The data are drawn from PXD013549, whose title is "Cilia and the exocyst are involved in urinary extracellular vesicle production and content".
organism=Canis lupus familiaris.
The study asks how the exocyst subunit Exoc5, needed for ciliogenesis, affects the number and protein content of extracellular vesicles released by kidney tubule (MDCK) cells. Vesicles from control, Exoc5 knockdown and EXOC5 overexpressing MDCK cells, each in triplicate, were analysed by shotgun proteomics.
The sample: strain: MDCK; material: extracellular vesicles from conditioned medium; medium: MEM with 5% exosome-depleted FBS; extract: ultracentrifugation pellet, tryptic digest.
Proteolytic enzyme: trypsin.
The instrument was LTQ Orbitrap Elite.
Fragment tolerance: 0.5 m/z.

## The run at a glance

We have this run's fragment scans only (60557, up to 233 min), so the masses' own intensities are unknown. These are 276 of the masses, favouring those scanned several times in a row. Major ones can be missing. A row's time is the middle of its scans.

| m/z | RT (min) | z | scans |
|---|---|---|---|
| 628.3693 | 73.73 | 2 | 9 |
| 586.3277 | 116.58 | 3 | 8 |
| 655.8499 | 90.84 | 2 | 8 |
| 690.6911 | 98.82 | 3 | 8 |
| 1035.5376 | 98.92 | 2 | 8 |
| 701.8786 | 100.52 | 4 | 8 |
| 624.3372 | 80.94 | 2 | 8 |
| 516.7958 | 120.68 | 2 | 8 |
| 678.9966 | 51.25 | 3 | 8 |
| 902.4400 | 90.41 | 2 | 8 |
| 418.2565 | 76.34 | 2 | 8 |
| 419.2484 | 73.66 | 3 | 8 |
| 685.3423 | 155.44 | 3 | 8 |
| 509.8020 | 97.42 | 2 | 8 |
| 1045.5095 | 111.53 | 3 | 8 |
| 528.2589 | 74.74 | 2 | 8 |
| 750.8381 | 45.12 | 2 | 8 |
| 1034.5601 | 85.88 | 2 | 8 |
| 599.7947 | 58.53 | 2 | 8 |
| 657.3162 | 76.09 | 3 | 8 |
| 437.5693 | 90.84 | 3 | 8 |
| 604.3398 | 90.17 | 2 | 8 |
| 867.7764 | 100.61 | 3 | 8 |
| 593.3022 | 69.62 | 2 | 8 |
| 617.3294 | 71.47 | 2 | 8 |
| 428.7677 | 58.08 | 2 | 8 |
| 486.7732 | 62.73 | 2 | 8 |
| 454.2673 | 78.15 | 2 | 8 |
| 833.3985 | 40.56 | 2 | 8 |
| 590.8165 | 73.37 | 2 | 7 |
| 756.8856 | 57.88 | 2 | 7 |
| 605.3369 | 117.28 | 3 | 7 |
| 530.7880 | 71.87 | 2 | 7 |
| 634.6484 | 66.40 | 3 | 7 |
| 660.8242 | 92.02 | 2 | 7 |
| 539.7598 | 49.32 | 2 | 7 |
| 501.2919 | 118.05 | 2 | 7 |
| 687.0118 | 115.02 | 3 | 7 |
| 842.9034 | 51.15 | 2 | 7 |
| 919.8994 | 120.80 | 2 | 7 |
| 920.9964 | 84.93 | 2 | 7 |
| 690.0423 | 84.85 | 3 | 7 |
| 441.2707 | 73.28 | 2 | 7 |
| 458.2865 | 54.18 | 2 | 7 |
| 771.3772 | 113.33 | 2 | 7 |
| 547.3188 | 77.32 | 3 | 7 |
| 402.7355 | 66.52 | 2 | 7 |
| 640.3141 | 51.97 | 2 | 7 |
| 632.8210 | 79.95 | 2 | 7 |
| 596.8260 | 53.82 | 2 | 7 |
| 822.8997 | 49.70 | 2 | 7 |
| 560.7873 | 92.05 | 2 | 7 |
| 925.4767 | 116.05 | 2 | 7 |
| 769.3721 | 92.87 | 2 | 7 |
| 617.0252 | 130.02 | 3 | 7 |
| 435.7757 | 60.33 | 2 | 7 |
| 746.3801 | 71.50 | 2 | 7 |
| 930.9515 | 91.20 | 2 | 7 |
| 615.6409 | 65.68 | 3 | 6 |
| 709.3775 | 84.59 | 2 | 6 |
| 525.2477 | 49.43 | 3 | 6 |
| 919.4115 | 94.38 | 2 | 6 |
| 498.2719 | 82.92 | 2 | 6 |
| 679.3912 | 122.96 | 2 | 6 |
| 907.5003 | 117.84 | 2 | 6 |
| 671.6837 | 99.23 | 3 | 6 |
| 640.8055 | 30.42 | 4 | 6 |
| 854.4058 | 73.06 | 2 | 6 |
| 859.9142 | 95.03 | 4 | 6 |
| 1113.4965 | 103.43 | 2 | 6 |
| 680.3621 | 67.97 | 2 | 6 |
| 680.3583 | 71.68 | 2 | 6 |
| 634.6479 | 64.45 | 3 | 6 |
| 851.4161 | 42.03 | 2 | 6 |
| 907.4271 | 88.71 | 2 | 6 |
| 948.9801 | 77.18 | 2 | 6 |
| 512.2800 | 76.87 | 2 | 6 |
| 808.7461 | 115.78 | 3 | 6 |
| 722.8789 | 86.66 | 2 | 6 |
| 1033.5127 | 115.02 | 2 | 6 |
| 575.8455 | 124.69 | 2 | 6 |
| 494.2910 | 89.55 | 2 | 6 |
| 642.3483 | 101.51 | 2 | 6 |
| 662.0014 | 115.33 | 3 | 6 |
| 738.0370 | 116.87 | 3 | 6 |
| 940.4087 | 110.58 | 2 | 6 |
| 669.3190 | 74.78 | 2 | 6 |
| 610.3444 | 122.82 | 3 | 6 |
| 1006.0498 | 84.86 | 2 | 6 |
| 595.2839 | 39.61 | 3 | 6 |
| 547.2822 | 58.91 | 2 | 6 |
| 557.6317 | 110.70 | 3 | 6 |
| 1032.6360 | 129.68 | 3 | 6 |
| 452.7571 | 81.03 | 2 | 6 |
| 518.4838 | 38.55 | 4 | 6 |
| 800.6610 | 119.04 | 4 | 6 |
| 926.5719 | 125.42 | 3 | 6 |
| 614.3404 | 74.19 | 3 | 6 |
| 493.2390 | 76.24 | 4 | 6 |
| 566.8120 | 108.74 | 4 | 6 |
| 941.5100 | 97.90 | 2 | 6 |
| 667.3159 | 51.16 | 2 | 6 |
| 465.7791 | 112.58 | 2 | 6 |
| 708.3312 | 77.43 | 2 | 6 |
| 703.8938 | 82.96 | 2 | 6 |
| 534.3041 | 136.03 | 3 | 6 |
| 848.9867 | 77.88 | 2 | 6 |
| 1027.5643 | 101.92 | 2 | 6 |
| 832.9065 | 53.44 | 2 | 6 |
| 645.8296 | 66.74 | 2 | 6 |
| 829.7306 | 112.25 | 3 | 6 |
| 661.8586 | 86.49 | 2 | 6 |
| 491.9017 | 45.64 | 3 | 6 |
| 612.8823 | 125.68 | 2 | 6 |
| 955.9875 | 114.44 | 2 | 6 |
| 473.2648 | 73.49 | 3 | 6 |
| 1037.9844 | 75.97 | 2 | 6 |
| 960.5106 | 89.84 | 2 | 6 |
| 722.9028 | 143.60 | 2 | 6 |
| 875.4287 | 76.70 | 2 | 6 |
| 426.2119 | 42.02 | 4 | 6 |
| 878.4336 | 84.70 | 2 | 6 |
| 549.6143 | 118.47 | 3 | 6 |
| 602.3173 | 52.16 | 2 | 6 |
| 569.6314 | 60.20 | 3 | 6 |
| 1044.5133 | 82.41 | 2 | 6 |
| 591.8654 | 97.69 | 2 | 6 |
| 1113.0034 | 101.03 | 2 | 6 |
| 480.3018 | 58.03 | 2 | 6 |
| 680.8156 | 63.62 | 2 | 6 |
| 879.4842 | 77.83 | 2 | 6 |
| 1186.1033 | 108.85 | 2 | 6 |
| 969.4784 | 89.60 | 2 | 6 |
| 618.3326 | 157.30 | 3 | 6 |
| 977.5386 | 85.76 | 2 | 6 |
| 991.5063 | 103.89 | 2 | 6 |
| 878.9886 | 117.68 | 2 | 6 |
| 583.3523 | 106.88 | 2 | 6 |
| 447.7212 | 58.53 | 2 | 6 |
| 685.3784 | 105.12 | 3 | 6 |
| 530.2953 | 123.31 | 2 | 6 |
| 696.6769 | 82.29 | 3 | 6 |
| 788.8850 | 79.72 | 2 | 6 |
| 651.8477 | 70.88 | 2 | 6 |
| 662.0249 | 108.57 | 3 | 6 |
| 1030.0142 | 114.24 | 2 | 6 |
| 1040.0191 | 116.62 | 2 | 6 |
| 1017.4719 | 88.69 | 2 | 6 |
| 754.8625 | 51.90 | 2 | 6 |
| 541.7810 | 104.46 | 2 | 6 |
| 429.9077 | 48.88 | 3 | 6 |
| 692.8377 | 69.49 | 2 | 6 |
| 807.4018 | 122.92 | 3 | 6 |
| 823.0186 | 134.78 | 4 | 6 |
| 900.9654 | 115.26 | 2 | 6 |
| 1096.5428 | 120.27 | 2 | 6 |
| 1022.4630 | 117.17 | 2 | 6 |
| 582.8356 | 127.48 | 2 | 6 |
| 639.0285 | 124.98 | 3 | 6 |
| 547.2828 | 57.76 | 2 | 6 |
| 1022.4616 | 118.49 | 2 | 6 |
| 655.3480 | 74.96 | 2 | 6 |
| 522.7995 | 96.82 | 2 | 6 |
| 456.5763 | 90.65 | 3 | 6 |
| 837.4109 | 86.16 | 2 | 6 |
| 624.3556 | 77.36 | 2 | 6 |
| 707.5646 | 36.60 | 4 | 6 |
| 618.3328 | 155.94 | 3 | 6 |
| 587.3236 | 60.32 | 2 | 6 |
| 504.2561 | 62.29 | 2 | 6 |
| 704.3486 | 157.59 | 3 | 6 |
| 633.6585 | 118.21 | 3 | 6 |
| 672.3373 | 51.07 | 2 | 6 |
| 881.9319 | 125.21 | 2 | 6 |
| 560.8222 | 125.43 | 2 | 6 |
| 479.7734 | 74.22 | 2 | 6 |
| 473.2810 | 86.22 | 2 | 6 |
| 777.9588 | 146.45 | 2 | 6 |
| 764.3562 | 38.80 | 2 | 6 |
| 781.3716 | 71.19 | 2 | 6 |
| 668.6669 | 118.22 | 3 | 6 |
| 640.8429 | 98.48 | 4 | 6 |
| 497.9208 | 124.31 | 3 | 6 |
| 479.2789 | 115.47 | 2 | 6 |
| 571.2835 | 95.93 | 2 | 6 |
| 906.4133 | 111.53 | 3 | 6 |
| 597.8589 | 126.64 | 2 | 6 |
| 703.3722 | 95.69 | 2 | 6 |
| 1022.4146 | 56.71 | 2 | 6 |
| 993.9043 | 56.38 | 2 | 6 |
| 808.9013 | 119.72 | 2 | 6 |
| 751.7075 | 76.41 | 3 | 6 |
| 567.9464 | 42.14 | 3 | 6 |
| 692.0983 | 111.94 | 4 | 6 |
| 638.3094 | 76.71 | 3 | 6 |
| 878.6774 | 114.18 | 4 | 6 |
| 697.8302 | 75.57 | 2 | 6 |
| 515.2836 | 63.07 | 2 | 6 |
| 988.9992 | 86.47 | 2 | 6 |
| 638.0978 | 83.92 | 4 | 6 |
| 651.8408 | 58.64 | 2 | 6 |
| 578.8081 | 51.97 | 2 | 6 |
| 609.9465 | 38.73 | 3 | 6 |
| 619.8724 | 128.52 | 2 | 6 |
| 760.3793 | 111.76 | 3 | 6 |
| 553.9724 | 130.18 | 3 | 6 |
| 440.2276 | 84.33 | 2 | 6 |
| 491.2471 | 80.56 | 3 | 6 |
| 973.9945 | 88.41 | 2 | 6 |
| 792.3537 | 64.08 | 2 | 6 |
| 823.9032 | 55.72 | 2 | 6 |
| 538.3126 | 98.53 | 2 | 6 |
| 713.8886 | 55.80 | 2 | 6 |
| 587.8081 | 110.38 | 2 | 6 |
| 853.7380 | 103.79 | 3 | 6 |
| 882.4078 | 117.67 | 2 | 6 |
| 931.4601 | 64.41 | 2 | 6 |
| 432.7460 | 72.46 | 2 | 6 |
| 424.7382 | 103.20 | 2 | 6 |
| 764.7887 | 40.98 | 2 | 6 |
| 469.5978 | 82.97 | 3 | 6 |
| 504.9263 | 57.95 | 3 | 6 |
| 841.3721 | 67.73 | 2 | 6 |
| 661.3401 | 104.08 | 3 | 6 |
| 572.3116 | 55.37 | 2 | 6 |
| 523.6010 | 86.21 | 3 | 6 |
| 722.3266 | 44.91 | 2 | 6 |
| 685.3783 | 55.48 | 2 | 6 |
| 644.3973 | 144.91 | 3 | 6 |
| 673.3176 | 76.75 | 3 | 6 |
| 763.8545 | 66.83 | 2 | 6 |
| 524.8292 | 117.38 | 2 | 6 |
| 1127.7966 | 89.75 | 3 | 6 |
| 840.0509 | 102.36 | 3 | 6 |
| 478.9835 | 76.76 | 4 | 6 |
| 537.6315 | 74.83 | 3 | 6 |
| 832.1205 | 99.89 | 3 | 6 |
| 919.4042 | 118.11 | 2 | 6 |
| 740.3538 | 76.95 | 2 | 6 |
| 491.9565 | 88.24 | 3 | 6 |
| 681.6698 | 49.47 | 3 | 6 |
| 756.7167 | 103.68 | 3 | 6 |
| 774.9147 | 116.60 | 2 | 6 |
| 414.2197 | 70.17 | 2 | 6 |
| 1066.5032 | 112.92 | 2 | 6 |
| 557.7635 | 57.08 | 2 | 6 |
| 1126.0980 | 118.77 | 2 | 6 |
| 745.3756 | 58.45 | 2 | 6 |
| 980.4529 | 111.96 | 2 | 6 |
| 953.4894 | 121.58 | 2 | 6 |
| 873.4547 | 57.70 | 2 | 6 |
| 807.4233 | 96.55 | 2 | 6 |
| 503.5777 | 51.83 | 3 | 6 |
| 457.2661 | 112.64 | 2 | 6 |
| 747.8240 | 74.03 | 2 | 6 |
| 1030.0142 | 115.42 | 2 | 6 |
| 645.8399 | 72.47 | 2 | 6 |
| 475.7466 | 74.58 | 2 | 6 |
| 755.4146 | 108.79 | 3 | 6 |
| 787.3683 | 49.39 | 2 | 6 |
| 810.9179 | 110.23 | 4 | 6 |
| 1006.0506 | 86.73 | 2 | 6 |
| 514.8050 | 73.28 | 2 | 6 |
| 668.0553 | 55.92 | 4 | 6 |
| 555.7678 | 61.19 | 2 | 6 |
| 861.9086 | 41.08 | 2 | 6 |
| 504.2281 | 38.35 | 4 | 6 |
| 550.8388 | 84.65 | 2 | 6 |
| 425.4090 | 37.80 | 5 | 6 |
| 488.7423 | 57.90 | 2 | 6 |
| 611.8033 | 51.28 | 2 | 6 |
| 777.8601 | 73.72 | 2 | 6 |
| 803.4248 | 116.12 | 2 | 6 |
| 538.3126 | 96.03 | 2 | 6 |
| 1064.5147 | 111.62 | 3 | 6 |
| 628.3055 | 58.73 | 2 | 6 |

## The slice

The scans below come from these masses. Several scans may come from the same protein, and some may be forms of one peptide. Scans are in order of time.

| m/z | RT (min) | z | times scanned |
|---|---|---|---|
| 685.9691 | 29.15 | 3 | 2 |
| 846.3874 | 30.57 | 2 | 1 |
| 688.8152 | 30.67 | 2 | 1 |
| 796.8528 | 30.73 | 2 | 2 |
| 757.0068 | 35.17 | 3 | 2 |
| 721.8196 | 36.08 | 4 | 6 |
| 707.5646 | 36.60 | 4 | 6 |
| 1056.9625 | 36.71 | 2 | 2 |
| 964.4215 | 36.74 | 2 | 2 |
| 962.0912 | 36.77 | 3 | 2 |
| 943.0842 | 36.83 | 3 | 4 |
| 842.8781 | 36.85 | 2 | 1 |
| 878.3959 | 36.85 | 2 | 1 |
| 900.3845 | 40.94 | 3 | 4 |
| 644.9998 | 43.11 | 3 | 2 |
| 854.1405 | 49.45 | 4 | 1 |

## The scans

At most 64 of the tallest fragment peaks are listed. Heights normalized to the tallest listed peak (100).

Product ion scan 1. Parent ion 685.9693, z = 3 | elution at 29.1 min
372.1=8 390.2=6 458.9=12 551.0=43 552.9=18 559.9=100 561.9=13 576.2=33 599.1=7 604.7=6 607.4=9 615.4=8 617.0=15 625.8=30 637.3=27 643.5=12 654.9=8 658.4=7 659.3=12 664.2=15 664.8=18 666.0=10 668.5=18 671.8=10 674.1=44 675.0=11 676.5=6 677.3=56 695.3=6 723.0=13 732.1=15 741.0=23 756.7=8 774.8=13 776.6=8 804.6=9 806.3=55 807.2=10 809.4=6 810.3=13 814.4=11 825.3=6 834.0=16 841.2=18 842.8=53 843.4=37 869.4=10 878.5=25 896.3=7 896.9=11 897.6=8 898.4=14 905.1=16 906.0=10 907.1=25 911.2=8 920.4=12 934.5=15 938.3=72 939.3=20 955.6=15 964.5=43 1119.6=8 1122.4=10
Ions assigned: 372.1 [b5], 390.2 [y4], 559.9 [y11 2+], 561.9 [b12 2+], 576.2 [y6], 615.4 [y12-H2O 2+], 625.8 [b13 2+], 643.5 [y19 3+], 659.3 [y7-H2O], 677.3 [y7], 741.0 [b15 2+], 756.7 [y14 2+], 806.3 [y8], 807.2 [y8 isotope], 809.4 [b9], 814.4 [y15 2+], 834.0 [b17 2+ or y16-H2O 2+], 842.8 [y16 2+], 869.4 [b18 2+ or y17-H2O 2+], 878.5 [y17 2+], 907.1 [y18 2+], 920.4 [b19 2+ or b10-H2O], 934.5 [y9], 938.3 [b10], 939.3 [b10 isotope], 955.6 [b20 2+ or y19-H2O 2+], 964.5 [y19 2+], 1122.4 [b12]
Best candidate: GADGAGDHQEPSQETGEATAK, probability 99%

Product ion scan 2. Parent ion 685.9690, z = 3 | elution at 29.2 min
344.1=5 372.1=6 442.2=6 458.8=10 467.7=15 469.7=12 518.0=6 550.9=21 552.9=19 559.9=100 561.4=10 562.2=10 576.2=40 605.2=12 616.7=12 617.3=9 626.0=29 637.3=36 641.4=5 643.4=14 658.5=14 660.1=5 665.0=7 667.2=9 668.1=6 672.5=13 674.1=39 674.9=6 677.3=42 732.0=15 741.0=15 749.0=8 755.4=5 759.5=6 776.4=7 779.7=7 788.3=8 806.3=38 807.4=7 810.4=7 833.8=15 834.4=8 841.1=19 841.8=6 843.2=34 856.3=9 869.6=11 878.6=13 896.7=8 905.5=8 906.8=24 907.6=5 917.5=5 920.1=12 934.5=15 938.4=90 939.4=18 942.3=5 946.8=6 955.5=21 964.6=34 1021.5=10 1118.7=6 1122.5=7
The same precursor as scan 1 and at about the same time. Recurring here: scan 1's y8, y9, y11 2+, y16 2+, y17 2+, y18 2+, y19 2+ and y19 3+.
Ions assigned: 344.1 [a5], 372.1 [b5], 467.7 [y9 2+], 469.7 [b10 2+], 559.9 [y11 2+], 576.2 [y6], 605.2 [y18 3+], 616.7 [b13-H2O 2+], 626.0 [b13 2+], 643.4 [y19 3+], 667.2 [y20 3+], 677.3 [y7], 741.0 [b15 2+], 788.3 [y8-H2O], 806.3 [y8], 807.4 [y8 isotope], 833.8 [b17 2+ or y16-H2O 2+], 843.2 [y16 2+], 869.6 [b18 2+ or y17-H2O 2+], 878.6 [y17 2+], 906.8 [y18 2+], 917.5 [y9-NH3], 920.1 [b19 2+], 934.5 [y9], 938.4 [b10], 939.4 [b10 isotope], 955.5 [b20 2+ or y19-H2O 2+], 964.6 [y19 2+], 1021.5 [y10], 1122.5 [b12]
Best candidate: GADGAGDHQEPSQETGEATAK, probability 99%

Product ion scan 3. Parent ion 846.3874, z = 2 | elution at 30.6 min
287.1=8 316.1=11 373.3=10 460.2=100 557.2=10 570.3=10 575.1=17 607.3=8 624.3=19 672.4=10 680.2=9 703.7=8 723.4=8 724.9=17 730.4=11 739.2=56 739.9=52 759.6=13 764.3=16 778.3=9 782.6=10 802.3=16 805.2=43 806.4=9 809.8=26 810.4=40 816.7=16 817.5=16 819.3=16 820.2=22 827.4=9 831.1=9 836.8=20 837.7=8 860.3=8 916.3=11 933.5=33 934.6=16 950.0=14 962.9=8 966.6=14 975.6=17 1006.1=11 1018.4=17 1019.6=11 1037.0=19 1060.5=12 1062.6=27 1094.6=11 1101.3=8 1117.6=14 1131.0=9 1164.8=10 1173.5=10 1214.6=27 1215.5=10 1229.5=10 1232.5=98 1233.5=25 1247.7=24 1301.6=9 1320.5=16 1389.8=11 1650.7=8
Ions assigned: 316.1 [b3], 373.3 [y3], 460.2 [y4], 557.2 [y5-H2O], 575.1 [y5], 624.3 [y11 2+], 739.2 [y13 2+], 805.2 [y7], 806.4 [y7 isotope], 933.5 [y8], 934.6 [y8 isotope], 1062.6 [y9], 1117.6 [b10], 1173.5 [y10-NH3], 1214.6 [b11-H2O], 1229.5 [y11-H2O], 1232.5 [b11], 1233.5 [b11 isotope], 1247.7 [y11], 1301.6 [b12-H2O]
Best candidate: VDTEGQEKTEDSPEK, probability 99%

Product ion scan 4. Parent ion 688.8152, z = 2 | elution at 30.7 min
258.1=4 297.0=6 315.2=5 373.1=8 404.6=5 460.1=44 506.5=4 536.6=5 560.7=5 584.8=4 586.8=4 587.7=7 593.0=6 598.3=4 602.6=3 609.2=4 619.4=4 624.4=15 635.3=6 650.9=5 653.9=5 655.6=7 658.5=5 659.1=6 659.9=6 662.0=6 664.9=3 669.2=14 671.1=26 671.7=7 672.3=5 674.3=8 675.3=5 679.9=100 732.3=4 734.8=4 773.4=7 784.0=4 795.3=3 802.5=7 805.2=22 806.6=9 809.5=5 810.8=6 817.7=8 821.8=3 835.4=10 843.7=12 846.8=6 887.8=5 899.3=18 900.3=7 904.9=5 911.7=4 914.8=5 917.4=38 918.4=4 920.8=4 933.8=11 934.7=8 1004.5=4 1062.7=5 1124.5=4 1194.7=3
Relative to scan 3, this peptide measures about 315.14 Da lighter. Recurring here: scan 3's y3, y4, y7 and y11 2+. Shifted by that mass: scan 3's b10 to 802.5 (b7 here), b11 to 917.4 (b8 here).
Ions assigned: 258.1 [y2-H2O], 297.0 [b3-H2O], 315.2 [b3], 373.1 [y3], 460.1 [y4], 624.4 [y11 2+], 679.9 [precursor-H2O 2+], 802.5 [b7], 805.2 [y7], 899.3 [b8-H2O], 917.4 [b8], 918.4 [b8 isotope], 1004.5 [b9]
Best candidate: EGQEKTEDSPEK, probability 99%

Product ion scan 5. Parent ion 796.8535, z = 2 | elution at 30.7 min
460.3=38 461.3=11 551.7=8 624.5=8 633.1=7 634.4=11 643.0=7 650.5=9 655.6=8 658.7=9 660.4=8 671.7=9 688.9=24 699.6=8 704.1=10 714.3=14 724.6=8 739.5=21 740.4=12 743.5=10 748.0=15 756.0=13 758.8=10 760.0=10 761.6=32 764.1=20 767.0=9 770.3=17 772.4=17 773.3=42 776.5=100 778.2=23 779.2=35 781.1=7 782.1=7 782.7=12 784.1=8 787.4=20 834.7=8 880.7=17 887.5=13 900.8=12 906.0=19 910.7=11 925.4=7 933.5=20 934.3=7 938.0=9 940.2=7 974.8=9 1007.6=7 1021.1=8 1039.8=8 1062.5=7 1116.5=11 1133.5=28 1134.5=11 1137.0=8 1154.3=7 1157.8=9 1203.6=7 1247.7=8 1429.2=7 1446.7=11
Relative to scan 3, the neutral mass is about 99.07 Da lighter. Shared peaks include scan 3's y4, y8, y9, y11, y11 2+ and y13 2+. Moved by the same mass: that scan's b11 to 1133.5 (b10 here).
Ions assigned: 460.3 [y4], 461.3 [y4 isotope], 624.5 [y11 2+], 660.4 [b6], 688.9 [y12 2+], 704.1 [y6], 739.5 [y13 2+], 770.3 [b7-H2O], 933.5 [y8], 1062.5 [y9], 1116.5 [b10-NH3], 1133.5 [b10], 1134.5 [b10 isotope], 1203.6 [b11-NH3], 1247.7 [y11], 1446.7 [b13]
Best candidate: DTEGQEKTEDSPEK, probability 99%

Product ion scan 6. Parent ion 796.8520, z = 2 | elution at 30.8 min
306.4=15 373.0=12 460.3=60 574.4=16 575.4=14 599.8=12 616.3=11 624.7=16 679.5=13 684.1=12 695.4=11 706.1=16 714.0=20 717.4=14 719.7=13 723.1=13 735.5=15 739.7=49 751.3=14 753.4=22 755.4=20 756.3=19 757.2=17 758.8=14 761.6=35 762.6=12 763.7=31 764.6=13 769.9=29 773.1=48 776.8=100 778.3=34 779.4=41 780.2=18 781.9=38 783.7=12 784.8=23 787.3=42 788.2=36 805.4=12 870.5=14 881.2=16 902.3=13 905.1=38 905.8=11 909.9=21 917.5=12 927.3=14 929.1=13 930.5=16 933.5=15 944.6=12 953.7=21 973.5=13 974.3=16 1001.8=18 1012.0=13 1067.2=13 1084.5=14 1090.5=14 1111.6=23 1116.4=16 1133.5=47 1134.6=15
The same precursor as scan 5 and at about the same time. The peaks in common include that scan's b10, y4, y8 and y13 2+.
Ions assigned: 460.3 [y4], 739.7 [y13 2+], 805.4 [y7], 933.5 [y8], 1116.4 [b10-NH3], 1133.5 [b10], 1134.6 [b10 isotope]
Best candidate: DTEGQEKTEDSPEK, probability 99%

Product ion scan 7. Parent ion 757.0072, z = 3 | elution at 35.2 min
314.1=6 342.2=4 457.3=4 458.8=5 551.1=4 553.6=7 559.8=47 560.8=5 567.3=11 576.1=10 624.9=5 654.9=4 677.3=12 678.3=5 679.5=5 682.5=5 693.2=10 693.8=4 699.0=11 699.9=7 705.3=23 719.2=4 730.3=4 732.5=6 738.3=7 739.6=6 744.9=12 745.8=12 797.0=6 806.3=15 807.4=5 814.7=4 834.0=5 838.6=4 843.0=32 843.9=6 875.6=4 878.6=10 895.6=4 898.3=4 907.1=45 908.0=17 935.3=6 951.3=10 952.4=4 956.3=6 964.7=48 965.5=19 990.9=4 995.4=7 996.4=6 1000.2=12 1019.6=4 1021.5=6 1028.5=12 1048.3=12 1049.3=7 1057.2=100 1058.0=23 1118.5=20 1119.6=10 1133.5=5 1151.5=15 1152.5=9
Against scan 1, the neutral mass is about 213.11 Da heavier. Shared peaks include that scan's y7, y8, y11 2+, y16 2+, y17 2+, y18 2+ and y19 2+. Shifted by that mass: that scan's b10 to 1151.5 (b13 here).
Ions assigned: 342.2 [b5], 457.3 [b6], 559.8 [y11 2+], 567.3 [b8-H2O or b13-H2O 2+], 576.1 [b13 2+ or y6], 677.3 [y7], 678.3 [y7 isotope], 705.3 [y22 3+], 797.0 [b17 2+], 806.3 [y8], 807.4 [y8 isotope], 843.0 [y16 2+], 878.6 [y17 2+], 907.1 [y18 2+], 964.7 [y19 2+], 1000.2 [y20 2+], 1021.5 [y10], 1028.5 [y21 2+], 1057.2 [y22 2+], 1118.5 [y11], 1119.6 [y11 isotope], 1151.5 [b13], 1152.5 [b13 isotope]
Best candidate: GVGGADGAGDHQEPSQETGEATAK, probability 99%

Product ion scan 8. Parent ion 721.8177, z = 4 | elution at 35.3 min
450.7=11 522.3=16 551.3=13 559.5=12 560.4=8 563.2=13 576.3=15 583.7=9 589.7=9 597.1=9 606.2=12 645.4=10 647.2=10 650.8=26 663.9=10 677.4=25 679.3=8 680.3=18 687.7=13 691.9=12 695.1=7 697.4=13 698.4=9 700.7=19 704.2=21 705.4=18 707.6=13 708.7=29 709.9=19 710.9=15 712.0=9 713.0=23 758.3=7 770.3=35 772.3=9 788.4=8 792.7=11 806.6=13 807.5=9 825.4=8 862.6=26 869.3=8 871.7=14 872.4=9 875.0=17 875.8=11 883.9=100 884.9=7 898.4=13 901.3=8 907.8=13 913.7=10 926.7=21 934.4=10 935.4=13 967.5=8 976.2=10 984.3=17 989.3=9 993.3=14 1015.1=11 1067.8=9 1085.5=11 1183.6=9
Ions assigned: 450.7 [b10 2+], 576.3 [y6], 677.4 [y7], 697.4 [b7-H2O], 770.3 [b23 3+ or y24-H2O 3+], 772.3 [b8], 788.4 [y8-H2O], 806.6 [y8], 807.5 [y8 isotope], 871.7 [y16 2+], 883.9 [b18 2+], 934.4 [y9], 935.4 [y18 2+], 976.2 [b20 2+], 1085.5 [y22 2+], 1183.6 [b24 2+]
Best candidate: KDEGEGVGGADGAGDH[Carbamidomethyl]QEPSQETGEATAK, probability 20%; else KDEGEGVGGADGAGD[Carbamidomethyl]HQEPSQETGEATAK, probability 10%; else KDEGEGVGGADGAGDHQE[Carbamidomethyl]PSQETGEATAK, probability 5%

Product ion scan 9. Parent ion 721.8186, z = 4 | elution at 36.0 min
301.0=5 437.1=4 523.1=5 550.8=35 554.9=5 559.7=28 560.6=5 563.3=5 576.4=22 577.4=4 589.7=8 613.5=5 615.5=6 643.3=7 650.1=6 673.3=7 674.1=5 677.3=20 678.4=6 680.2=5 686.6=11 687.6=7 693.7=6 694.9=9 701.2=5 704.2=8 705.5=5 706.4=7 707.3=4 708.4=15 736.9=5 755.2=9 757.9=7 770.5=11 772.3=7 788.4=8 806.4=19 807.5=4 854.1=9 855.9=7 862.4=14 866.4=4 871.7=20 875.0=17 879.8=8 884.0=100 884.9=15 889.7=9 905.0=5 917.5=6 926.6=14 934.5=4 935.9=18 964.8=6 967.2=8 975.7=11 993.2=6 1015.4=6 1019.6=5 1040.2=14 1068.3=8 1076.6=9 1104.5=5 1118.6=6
Ions assigned: 576.4 [y6], 577.4 [y6 isotope], 673.3 [b6], 677.3 [y7], 678.4 [y7 isotope], 755.2 [b16 2+ or b7-NH3], 770.5 [b23 3+], 772.3 [b7], 788.4 [y8-H2O], 806.4 [y8], 807.5 [y8 isotope], 862.4 [y27 3+], 875.0 [b18-H2O 2+], 884.0 [b18 2+], 917.5 [y9-NH3], 934.5 [y9], 967.2 [b20-H2O 2+], 1040.2 [b21 2+], 1104.5 [b22 2+], 1118.6 [y11]
Best candidate: [Carbamidomethyl]-KDEGEGVGGADGAGDHQEPSQETGEATAK, probability 25%; else K[Carbamidomethyl]DEGEGVGGADGAGDHQEPSQETGEATAK, probability 10%; else KDEGEGVGGADGAGDH[Carbamidomethyl]QEPSQETGEATAK, probability 10%; else KDEGEGVGGADGAGD[Carbamidomethyl]HQEPSQETGEATAK, probability 10%

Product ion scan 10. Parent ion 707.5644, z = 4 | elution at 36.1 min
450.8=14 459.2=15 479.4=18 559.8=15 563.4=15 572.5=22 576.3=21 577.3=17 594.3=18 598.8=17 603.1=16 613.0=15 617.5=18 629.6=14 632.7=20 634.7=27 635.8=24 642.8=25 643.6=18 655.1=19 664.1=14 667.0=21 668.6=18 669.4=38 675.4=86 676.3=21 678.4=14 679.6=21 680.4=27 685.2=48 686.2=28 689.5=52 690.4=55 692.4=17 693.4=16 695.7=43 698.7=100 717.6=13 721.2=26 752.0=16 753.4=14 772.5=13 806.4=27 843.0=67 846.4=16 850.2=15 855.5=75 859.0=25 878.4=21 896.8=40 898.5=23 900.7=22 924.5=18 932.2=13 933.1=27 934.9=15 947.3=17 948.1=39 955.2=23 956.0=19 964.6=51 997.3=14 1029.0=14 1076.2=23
Compared with scan 7, this peptide measures about 558.23 Da heavier. The peaks in common include that scan's y8, y16 2+, y17 2+ and y19 2+. Shifted by that mass, divided by the ion's charge: that scan's b17 2+ to 1076.2 (b22 2+ here).
Ions assigned: 450.8 [b10 2+], 572.5 [b13 2+], 576.3 [y6], 806.4 [y8], 843.0 [y16 2+], 855.5 [b18 2+], 878.4 [y17 2+], 947.3 [b20 2+], 964.6 [y19 2+], 1076.2 [b22 2+]
Best candidate: KDEGEGVGGADGAGDHQEPSQETGEATAK, probability 90%

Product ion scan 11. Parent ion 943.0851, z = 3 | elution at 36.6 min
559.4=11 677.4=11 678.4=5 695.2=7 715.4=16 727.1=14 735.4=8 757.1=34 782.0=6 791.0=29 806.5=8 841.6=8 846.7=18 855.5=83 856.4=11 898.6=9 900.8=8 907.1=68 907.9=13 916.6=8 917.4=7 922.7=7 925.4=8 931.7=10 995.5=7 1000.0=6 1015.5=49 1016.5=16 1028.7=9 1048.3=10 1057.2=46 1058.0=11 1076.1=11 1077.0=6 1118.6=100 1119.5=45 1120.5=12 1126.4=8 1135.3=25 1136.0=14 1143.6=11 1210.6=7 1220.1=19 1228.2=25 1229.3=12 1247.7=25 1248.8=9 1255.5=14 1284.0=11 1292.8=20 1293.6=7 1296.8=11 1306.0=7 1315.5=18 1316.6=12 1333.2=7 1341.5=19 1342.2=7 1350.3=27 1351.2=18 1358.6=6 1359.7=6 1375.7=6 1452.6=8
Same neutral mass as scan 10, in a different charge state. Recurring here: that scan's b18 2+, b22 2+ and y8.
Ions assigned: 677.4 [y7], 678.4 [y7 isotope], 715.4 [b7], 727.1 [b16 2+], 757.1 [y14 2+], 782.0 [b17-H2O 2+], 791.0 [b17 2+], 806.5 [y8], 855.5 [b18 2+], 900.8 [y28 3+], 907.1 [y18 2+], 1000.0 [y20 2+], 1015.5 [b11], 1016.5 [b11 isotope], 1028.7 [y21 2+], 1057.2 [y22 2+], 1076.1 [b22 2+], 1118.6 [y11], 1119.5 [y11 isotope], 1135.3 [y24 2+], 1143.6 [b13], 1210.6 [b25-H2O 2+], 1228.2 [y26 2+], 1247.7 [y12], 1248.8 [y12 isotope], 1255.5 [b26 2+], 1292.8 [y27 2+], 1296.8 [b27-H2O 2+], 1315.5 [b15], 1316.6 [b15 isotope], 1350.3 [y28 2+], 1358.6 [y13-NH3], 1359.7 [y13-NH3 isotope], 1375.7 [y13], 1452.6 [b16]
Best candidate: KDEGEGVGGADGAGDHQEPSQETGEATAK, probability 99%

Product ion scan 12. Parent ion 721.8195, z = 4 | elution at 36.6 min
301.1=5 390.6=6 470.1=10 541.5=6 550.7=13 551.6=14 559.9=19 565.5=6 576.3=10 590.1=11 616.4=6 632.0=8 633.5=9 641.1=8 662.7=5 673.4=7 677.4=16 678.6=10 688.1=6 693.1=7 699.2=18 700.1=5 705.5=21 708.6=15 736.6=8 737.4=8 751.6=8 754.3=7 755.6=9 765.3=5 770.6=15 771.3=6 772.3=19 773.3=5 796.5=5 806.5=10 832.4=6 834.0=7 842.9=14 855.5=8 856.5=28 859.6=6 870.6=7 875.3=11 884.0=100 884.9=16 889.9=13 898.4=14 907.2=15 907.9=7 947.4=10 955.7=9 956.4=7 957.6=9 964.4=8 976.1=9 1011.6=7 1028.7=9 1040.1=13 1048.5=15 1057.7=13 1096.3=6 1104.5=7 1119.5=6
Ions assigned: 559.9 [y11 2+], 565.5 [b12 2+], 576.3 [y6], 616.4 [b5], 673.4 [b6], 677.4 [y7], 754.3 [b7-H2O], 755.6 [b16 2+], 770.6 [b23 3+], 772.3 [b7], 773.3 [b7 isotope], 806.5 [y8], 842.9 [y16 2+], 884.0 [b18 2+], 889.9 [b27 3+], 907.2 [y18 2+], 957.6 [b10], 964.4 [y19 2+], 976.1 [b20 2+], 1028.7 [y21 2+], 1040.1 [b21 2+], 1104.5 [b22 2+]
Best candidate: [Carbamidomethyl]-KDEGEGVGGADGAGDHQEPSQETGEATAK, probability 50%; else K[Carbamidomethyl]DEGEGVGGADGAGDHQEPSQETGEATAK, probability 10%; else KD[Carbamidomethyl]EGEGVGGADGAGDHQEPSQETGEATAK, probability 5%

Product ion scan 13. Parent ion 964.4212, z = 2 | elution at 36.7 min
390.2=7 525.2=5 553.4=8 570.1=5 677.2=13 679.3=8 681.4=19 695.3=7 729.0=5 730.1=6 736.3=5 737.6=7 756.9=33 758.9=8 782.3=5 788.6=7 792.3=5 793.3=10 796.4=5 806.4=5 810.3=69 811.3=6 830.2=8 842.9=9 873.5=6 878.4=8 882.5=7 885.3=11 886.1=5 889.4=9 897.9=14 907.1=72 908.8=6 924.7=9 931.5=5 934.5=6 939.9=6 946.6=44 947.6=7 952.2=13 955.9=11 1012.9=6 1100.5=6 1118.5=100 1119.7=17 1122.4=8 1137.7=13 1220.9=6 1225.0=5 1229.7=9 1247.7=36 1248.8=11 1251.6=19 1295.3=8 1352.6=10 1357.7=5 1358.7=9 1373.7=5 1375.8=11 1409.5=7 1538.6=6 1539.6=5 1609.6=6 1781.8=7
Compared with scan 2, this peptide measures about 128.06 Da lighter. Recurring here: that scan's y7, y8, y9, y16 2+, y17 2+ and y18 2+. Moved by the same mass: that scan's b10 to 810.3 (b8 here).
Ions assigned: 390.2 [y4], 525.2 [a6], 553.4 [b6], 677.2 [y7], 679.3 [y13-H2O 2+], 681.4 [b7], 756.9 [y14 2+], 782.3 [a8], 792.3 [b8-H2O], 793.3 [b8-NH3], 806.4 [y8], 810.3 [b8], 811.3 [b8 isotope], 842.9 [y16 2+], 878.4 [y17 2+], 889.4 [b9-H2O], 897.9 [y18-H2O 2+], 907.1 [y18 2+], 934.5 [y9], 1100.5 [y11-H2O], 1118.5 [y11], 1119.7 [y11 isotope], 1122.4 [b11], 1229.7 [y12-H2O], 1247.7 [y12], 1248.8 [y12 isotope], 1251.6 [b12], 1352.6 [b13], 1357.7 [y13-H2O], 1358.7 [y13-NH3], 1375.8 [y13], 1409.5 [b14], 1538.6 [b15], 1539.6 [b15 isotope], 1781.8 [b18]
Best candidate: DGAGDHQEPSQETGEATAK, probability 99%

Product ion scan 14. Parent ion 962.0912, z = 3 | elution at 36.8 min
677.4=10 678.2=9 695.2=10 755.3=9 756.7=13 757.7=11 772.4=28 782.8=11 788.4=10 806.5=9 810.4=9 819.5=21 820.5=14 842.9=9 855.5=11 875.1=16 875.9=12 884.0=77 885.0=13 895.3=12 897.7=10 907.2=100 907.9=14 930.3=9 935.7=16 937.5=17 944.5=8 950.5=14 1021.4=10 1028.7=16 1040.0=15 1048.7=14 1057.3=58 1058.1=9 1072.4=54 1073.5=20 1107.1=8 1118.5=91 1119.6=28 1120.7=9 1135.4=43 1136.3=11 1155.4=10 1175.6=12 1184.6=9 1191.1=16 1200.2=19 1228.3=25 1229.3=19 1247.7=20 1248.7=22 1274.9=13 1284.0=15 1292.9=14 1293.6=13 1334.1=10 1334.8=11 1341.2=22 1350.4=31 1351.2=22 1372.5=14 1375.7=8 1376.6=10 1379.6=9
Ions assigned: 677.4 [y7], 755.3 [b16 2+ or b7-NH3], 772.4 [b7], 788.4 [y8-H2O], 806.5 [y8], 819.5 [b17 2+], 842.9 [y16 2+], 884.0 [b18 2+], 907.2 [y18 2+], 1021.4 [y10], 1028.7 [y21 2+], 1040.0 [b21 2+], 1057.3 [y22 2+], 1072.4 [b11], 1073.5 [b11 isotope], 1118.5 [y11], 1119.6 [y11 isotope], 1135.4 [y24 2+], 1228.3 [y26 2+], 1247.7 [y12], 1292.9 [y27 2+], 1334.1 [b27 2+], 1350.4 [y28 2+], 1372.5 [b15], 1375.7 [y13]
Best candidate: K[Carbamidomethyl]DEGEGVGGADGAGDHQEPSQETGEATAK, probability 35%; else [Carbamidomethyl]-KDEGEGVGGADGAGDHQEPSQETGEATAK, probability 25%; else KD[Carbamidomethyl]EGEGVGGADGAGDHQEPSQETGEATAK, probability 10%; else KDE[Carbamidomethyl]GEGVGGADGAGDHQEPSQETGEATAK, probability 5%

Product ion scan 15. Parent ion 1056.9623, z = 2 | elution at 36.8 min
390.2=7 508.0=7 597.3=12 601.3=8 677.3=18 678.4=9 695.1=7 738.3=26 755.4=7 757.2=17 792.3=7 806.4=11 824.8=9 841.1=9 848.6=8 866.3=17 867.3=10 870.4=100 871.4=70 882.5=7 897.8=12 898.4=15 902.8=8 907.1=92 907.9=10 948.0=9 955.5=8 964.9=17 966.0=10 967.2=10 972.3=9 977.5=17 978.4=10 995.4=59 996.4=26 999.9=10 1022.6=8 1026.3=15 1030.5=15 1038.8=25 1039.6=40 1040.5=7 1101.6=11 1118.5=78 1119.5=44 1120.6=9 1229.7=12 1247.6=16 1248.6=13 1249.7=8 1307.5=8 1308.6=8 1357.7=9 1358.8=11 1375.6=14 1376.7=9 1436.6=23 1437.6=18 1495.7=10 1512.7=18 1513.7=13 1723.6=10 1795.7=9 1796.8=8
Against scan 1, the neutral mass is about 57.02 Da heavier. Shared peaks include scan 1's y4, y7, y8, y14 2+ and y18 2+. Moved by the same mass: scan 1's b9 to 866.3 (b10 here), b10 to 995.4 (b11 here).
Ions assigned: 390.2 [y4], 601.3 [b8], 677.3 [y7], 678.4 [y7 isotope], 738.3 [b9], 757.2 [y14 2+], 806.4 [y8], 866.3 [b10], 867.3 [b10 isotope], 897.8 [b19 2+ or y18-H2O 2+], 907.1 [y18 2+], 977.5 [b11-H2O], 995.4 [b11], 996.4 [b11 isotope], 999.9 [y20 2+], 1101.6 [y11-NH3], 1118.5 [y11], 1119.5 [y11 isotope], 1247.6 [y12], 1248.6 [y12 isotope], 1307.5 [b14], 1308.6 [b14 isotope], 1357.7 [y13-H2O], 1375.6 [y13], 1376.7 [y13 isotope], 1436.6 [b15], 1437.6 [b15 isotope], 1495.7 [y14-NH3], 1512.7 [y14], 1513.7 [y14 isotope], 1723.6 [b18]
Best candidate: GGADGAGDHQEPSQETGEATAK, probability 99%

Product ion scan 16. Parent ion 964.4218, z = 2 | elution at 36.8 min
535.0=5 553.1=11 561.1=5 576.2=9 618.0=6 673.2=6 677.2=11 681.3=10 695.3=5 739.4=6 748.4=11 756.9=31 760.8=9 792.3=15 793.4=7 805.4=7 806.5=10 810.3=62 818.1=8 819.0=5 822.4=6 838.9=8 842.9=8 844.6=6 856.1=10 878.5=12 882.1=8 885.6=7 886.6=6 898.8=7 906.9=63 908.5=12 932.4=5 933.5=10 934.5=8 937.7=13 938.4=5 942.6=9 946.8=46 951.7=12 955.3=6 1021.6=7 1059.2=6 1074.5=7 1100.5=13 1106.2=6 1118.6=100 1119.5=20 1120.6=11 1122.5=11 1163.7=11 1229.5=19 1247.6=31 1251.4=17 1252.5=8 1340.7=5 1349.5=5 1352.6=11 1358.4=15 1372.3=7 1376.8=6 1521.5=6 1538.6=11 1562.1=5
Same precursor as scan 13 and at about the same time. The peaks in common include scan 13's y8, y9, y11, y12, y14 2+, y16 2+, y17 2+ and y18 2+.
Ions assigned: 553.1 [b6], 576.2 [y6], 677.2 [y7], 681.3 [b7], 756.9 [y14 2+], 792.3 [b8-H2O], 806.5 [y8], 810.3 [b8], 842.9 [y16 2+], 856.1 [b17 2+], 878.5 [y17 2+], 906.9 [y18 2+], 934.5 [y9], 1021.6 [y10], 1100.5 [y11-H2O], 1118.6 [y11], 1119.5 [y11 isotope], 1122.5 [b11], 1229.5 [y12-H2O], 1247.6 [y12], 1251.4 [b12], 1252.5 [b12 isotope], 1352.6 [b13], 1538.6 [b15]
Best candidate: DGAGDHQEPSQETGEATAK, probability 99%

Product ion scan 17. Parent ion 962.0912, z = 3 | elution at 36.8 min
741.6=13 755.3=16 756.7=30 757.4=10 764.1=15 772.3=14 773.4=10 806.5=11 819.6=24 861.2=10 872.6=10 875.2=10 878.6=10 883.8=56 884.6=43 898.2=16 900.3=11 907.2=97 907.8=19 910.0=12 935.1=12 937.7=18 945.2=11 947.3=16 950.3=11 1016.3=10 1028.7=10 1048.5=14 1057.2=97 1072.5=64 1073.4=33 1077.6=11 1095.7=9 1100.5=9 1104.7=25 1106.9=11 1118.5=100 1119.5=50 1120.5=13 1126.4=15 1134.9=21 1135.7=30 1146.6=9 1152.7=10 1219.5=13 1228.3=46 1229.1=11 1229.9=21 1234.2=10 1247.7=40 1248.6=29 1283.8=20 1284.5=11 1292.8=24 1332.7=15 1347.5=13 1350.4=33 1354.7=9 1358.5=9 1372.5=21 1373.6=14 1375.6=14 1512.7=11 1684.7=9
Ions assigned: 755.3 [b16 2+ or b7-NH3], 756.7 [y14 2+], 772.3 [b7], 806.5 [y8], 819.6 [b17 2+], 878.6 [y17 2+], 883.8 [b18 2+], 907.2 [y18 2+], 1028.7 [y21 2+], 1057.2 [y22 2+], 1072.5 [b11], 1073.4 [b11 isotope], 1095.7 [b22-H2O 2+], 1100.5 [y11-H2O], 1104.7 [b22 2+], 1106.9 [y23 2+], 1118.5 [y11], 1119.5 [y11 isotope], 1134.9 [y24 2+], 1228.3 [y26 2+], 1247.7 [y12], 1248.6 [y12 isotope], 1283.8 [b26 2+ or y27-H2O 2+], 1292.8 [y27 2+], 1350.4 [y28 2+], 1358.5 [y13-NH3], 1372.5 [b15], 1373.6 [b15 isotope], 1375.6 [y13], 1512.7 [y14], 1684.7 [y16]
Best candidate: [Carbamidomethyl]-KDEGEGVGGADGAGDHQEPSQETGEATAK, probability 35%; else K[Carbamidomethyl]DEGEGVGGADGAGDHQEPSQETGEATAK, probability 30%; else KD[Carbamidomethyl]EGEGVGGADGAGDHQEPSQETGEATAK, probability 10%; else KDE[Carbamidomethyl]GEGVGGADGAGDHQEPSQETGEATAK, probability 5%

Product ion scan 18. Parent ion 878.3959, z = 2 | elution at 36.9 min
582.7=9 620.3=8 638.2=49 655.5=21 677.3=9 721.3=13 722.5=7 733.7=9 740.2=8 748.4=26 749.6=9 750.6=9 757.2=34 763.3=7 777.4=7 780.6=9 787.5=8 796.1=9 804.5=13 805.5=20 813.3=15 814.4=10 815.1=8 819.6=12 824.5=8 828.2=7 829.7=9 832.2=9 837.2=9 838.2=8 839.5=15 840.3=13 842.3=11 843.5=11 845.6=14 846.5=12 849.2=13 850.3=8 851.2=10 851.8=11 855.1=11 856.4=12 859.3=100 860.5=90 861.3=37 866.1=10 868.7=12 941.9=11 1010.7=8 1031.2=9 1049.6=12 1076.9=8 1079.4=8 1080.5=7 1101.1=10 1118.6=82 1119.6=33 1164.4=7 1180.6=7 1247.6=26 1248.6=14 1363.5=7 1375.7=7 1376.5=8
Compared with scan 13, the neutral mass is about 172.05 Da lighter. The peaks in common include scan 13's y7, y11, y12, y13 and y14 2+. Moved by the same mass: that scan's b8 to 638.2 (b6 here), b12 to 1079.4 (b10 here), b13 to 1180.6 (b11 here).
Ions assigned: 620.3 [b6-H2O], 638.2 [b6], 677.3 [y7], 757.2 [y14 2+], 804.5 [b8-H2O], 1079.4 [b10], 1118.6 [y11], 1119.6 [y11 isotope], 1180.6 [b11], 1247.6 [y12], 1248.6 [y12 isotope], 1375.7 [y13], 1376.5 [y13 isotope]
Best candidate: AGDHQEPSQETGEATAK, probability 99%

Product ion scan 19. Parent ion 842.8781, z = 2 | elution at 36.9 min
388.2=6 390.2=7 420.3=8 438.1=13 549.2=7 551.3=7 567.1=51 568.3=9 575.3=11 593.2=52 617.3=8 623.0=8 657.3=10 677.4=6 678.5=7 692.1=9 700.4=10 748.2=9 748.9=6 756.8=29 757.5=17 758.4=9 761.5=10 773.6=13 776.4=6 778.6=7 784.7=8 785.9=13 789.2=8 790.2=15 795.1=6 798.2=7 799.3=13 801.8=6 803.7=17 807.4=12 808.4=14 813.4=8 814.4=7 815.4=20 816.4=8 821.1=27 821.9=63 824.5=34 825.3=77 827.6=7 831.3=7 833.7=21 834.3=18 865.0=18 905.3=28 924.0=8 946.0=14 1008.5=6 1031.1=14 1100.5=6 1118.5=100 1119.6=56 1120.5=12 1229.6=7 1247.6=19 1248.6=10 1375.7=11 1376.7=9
Compared with scan 18, the neutral mass is about 71.04 Da lighter. Recurring here: scan 18's y7, y11, y12, y13 and y14 2+. Shifted by that mass: that scan's b6 to 567.1 (b5 here), b10 to 1008.5 (b9 here).
Ions assigned: 390.2 [y4], 420.3 [b4-H2O], 438.1 [b4], 549.2 [b5-H2O], 567.1 [b5], 568.3 [b5 isotope], 677.4 [y7], 756.8 [y14 2+], 833.7 [precursor-H2O 2+], 1008.5 [b9], 1100.5 [y11-H2O], 1118.5 [y11], 1119.6 [y11 isotope], 1229.6 [y12-H2O], 1247.6 [y12], 1248.6 [y12 isotope], 1375.7 [y13], 1376.7 [y13 isotope]
Best candidate: GDHQEPSQETGEATAK, probability 90%

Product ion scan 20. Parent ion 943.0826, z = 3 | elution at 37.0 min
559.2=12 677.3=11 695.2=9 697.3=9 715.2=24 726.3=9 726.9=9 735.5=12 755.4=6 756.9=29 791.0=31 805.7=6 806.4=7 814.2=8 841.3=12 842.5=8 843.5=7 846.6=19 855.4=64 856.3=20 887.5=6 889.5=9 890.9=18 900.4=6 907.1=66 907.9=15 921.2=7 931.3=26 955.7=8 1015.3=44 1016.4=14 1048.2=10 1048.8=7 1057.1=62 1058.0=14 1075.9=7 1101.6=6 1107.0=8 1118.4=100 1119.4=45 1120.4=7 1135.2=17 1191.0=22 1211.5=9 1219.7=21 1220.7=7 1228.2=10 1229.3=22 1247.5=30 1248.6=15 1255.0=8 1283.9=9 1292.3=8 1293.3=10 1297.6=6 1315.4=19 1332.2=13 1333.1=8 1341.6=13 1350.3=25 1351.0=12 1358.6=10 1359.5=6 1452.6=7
Same neutral mass as scan 10, at another charge. Recurring here: that scan's b18 2+, b22 2+ and y8.
Ions assigned: 559.2 [b5], 677.3 [y7], 697.3 [b7-H2O], 715.2 [b7], 726.9 [b16 2+], 756.9 [y14 2+], 791.0 [b17 2+], 806.4 [y8], 814.2 [y15 2+], 855.4 [b18 2+], 900.4 [b10], 907.1 [y18 2+], 1015.3 [b11], 1016.4 [b11 isotope], 1057.1 [y22 2+], 1075.9 [b22 2+], 1107.0 [y23 2+], 1118.4 [y11], 1119.4 [y11 isotope], 1135.2 [y24 2+], 1219.7 [b25 2+ or y26-NH3 2+], 1228.2 [y26 2+], 1247.5 [y12], 1248.6 [y12 isotope], 1255.0 [b26 2+], 1315.4 [b15], 1350.3 [y28 2+], 1452.6 [b16]
Best candidate: KDEGEGVGGADGAGDHQEPSQETGEATAK, probability 99%

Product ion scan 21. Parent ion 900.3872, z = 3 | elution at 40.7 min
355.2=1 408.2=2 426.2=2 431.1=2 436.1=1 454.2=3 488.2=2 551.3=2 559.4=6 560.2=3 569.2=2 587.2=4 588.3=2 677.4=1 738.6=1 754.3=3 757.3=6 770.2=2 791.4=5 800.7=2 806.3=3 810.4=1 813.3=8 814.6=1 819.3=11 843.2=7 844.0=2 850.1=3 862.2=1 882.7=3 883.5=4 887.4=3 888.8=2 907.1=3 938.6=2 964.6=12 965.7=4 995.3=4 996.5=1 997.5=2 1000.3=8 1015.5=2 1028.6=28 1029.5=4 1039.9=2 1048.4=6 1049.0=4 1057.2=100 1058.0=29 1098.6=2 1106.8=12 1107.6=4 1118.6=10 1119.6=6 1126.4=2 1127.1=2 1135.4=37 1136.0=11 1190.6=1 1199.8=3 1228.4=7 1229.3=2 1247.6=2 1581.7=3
Against scan 20, the neutral mass is about 128.09 Da lighter. The peaks in common include that scan's y8, y11, y18 2+, y22 2+, y23 2+, y24 2+ and y26 2+. Shifted by that mass, divided by the ion's charge: scan 20's b5 to 431.1 (b4 here), b7 to 587.2 (b6 here), b11 to 887.4 (b10 here), b18 2+ to 791.4 (b17 2+ here).
Ions assigned: 431.1 [b4], 569.2 [b6-H2O], 587.2 [b6], 588.3 [b6 isotope], 754.3 [b9-H2O], 791.4 [b17 2+], 806.3 [y8], 819.3 [y26 3+], 843.2 [y16 2+], 883.5 [b19 2+], 887.4 [b10], 907.1 [y18 2+], 964.6 [y19 2+], 1000.3 [y20 2+], 1028.6 [y21 2+], 1057.2 [y22 2+], 1106.8 [y23 2+], 1118.6 [y11], 1119.6 [y11 isotope], 1135.4 [y24 2+], 1199.8 [y25 2+], 1228.4 [y26 2+], 1581.7 [b17]
Best candidate: DEGEGVGGADGAGDHQEPSQETGEATAK, probability 99%

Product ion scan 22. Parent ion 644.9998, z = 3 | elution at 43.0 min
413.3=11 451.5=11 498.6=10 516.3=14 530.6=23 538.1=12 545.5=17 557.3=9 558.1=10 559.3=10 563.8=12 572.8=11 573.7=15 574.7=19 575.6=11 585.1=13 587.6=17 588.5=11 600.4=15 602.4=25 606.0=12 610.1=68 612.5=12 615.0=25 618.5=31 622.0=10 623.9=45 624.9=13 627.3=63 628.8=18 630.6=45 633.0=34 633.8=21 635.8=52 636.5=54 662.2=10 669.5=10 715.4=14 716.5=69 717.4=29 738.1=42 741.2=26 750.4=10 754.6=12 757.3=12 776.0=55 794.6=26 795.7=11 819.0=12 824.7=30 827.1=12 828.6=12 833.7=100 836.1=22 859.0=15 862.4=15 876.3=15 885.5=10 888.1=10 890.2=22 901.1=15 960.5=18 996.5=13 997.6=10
Ions assigned: 610.1 [y10 2+], 715.4 [b6], 716.5 [y6], 717.4 [y6 isotope], 738.1 [y12 2+], 794.6 [y13 2+], 859.0 [y14 2+]
Best candidate: ESELKQSTEK[Carbamidomethyl]PEETLK, probability 35%

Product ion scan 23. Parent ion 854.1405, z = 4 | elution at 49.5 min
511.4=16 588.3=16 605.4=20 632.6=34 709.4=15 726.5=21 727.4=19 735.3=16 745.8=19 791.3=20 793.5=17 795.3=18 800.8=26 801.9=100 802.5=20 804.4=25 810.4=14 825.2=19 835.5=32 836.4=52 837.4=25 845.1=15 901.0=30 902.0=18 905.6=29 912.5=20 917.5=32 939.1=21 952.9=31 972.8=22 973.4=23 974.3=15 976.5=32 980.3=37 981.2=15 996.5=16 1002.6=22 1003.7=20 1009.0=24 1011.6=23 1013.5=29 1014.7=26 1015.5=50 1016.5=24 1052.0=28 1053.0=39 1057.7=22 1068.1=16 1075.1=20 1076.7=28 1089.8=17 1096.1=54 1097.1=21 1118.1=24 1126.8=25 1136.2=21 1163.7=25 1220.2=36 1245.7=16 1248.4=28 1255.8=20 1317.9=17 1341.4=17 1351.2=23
Ions assigned: 588.3 [y5-NH3 or a6], 605.4 [y5], 632.6 [y12 2+], 804.4 [y7], 905.6 [y8], 917.5 [y17 2+], 952.9 [y29 3+], 976.5 [y9], 980.3 [b30 3+], 1002.6 [b21-H2O 2+], 1011.6 [b21 2+], 1015.5 [b11], 1016.5 [b11 isotope], 1096.1 [y33 3+], 1126.8 [b23 2+], 1136.2 [y21 2+], 1245.7 [y12-H2O]
Best candidate: KDEGEGVGGADGAGDHQEPSQETGEATAKESELK, probability 99%

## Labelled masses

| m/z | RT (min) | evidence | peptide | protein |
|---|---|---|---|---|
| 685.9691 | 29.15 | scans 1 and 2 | GADGAGDHQEPSQETGEATAK | A kinase-anchoring proteins AKAP-5 and AKAP-12 calmodulin (CaM)-binding domain-containing protein (A0A8C0MW20) |
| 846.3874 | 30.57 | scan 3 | VDTEGQEKTEDSPEK | A kinase-anchoring proteins AKAP-5 and AKAP-12 calmodulin (CaM)-binding domain-containing protein (A0A8C0MW20) |
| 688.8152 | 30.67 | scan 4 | EGQEKTEDSPEK | A kinase-anchoring proteins AKAP-5 and AKAP-12 calmodulin (CaM)-binding domain-containing protein (A0A8C0MW20) |
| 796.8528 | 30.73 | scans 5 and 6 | DTEGQEKTEDSPEK | A kinase-anchoring proteins AKAP-5 and AKAP-12 calmodulin (CaM)-binding domain-containing protein (A0A8C0MW20) |
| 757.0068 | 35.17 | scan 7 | GVGGADGAGDHQEPSQETGEATAK | A kinase-anchoring proteins AKAP-5 and AKAP-12 calmodulin (CaM)-binding domain-containing protein (A0A8C0MW20) |
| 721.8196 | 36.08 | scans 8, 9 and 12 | [Carbamidomethyl]-KDEGEGVGGADGAGDHQEPSQETGEATAK (only a guess) | A kinase-anchoring proteins AKAP-5 and AKAP-12 calmodulin (CaM)-binding domain-containing protein (A0A8C0MW20), if the peptide is right |
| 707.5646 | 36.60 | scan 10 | KDEGEGVGGADGAGDHQEPSQETGEATAK | A kinase-anchoring proteins AKAP-5 and AKAP-12 calmodulin (CaM)-binding domain-containing protein (A0A8C0MW20) |
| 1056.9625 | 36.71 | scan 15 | GGADGAGDHQEPSQETGEATAK | A kinase-anchoring proteins AKAP-5 and AKAP-12 calmodulin (CaM)-binding domain-containing protein (A0A8C0MW20) |
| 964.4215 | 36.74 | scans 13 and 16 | DGAGDHQEPSQETGEATAK | A kinase-anchoring proteins AKAP-5 and AKAP-12 calmodulin (CaM)-binding domain-containing protein (A0A8C0MW20) |
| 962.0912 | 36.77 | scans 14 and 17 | [Carbamidomethyl]-KDEGEGVGGADGAGDHQEPSQETGEATAK (only a guess) | A kinase-anchoring proteins AKAP-5 and AKAP-12 calmodulin (CaM)-binding domain-containing protein (A0A8C0MW20), if the peptide is right |
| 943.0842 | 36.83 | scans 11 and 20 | KDEGEGVGGADGAGDHQEPSQETGEATAK | A kinase-anchoring proteins AKAP-5 and AKAP-12 calmodulin (CaM)-binding domain-containing protein (A0A8C0MW20) |
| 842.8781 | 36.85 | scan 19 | GDHQEPSQETGEATAK | A kinase-anchoring proteins AKAP-5 and AKAP-12 calmodulin (CaM)-binding domain-containing protein (A0A8C0MW20) |
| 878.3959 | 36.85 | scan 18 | AGDHQEPSQETGEATAK | A kinase-anchoring proteins AKAP-5 and AKAP-12 calmodulin (CaM)-binding domain-containing protein (A0A8C0MW20) |
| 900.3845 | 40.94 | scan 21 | DEGEGVGGADGAGDHQEPSQETGEATAK | A kinase-anchoring proteins AKAP-5 and AKAP-12 calmodulin (CaM)-binding domain-containing protein (A0A8C0MW20) |
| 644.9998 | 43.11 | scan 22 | ESELKQSTEK[Carbamidomethyl]PEETLK (only a guess) | A kinase-anchoring proteins AKAP-5 and AKAP-12 calmodulin (CaM)-binding domain-containing protein (A0A8C0MW20), if the peptide is right |
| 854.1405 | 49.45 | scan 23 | KDEGEGVGGADGAGDHQEPSQETGEATAKESELK | A kinase-anchoring proteins AKAP-5 and AKAP-12 calmodulin (CaM)-binding domain-containing protein (A0A8C0MW20) |

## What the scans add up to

- Scans 1, 2, 3, 4, 5, 6, 7, 10, 11, 13, 15, 16, 18, 19, 20, 21 and 23: 12 peptides of A kinase-anchoring proteins AKAP-5 and AKAP-12 calmodulin (CaM)-binding domain-containing protein (A0A8C0MW20). These scans cover residues 189-222 and 323-337 of its 1760 residues. Scans 8, 9, 12, 14, 17 and 22 may belong here too.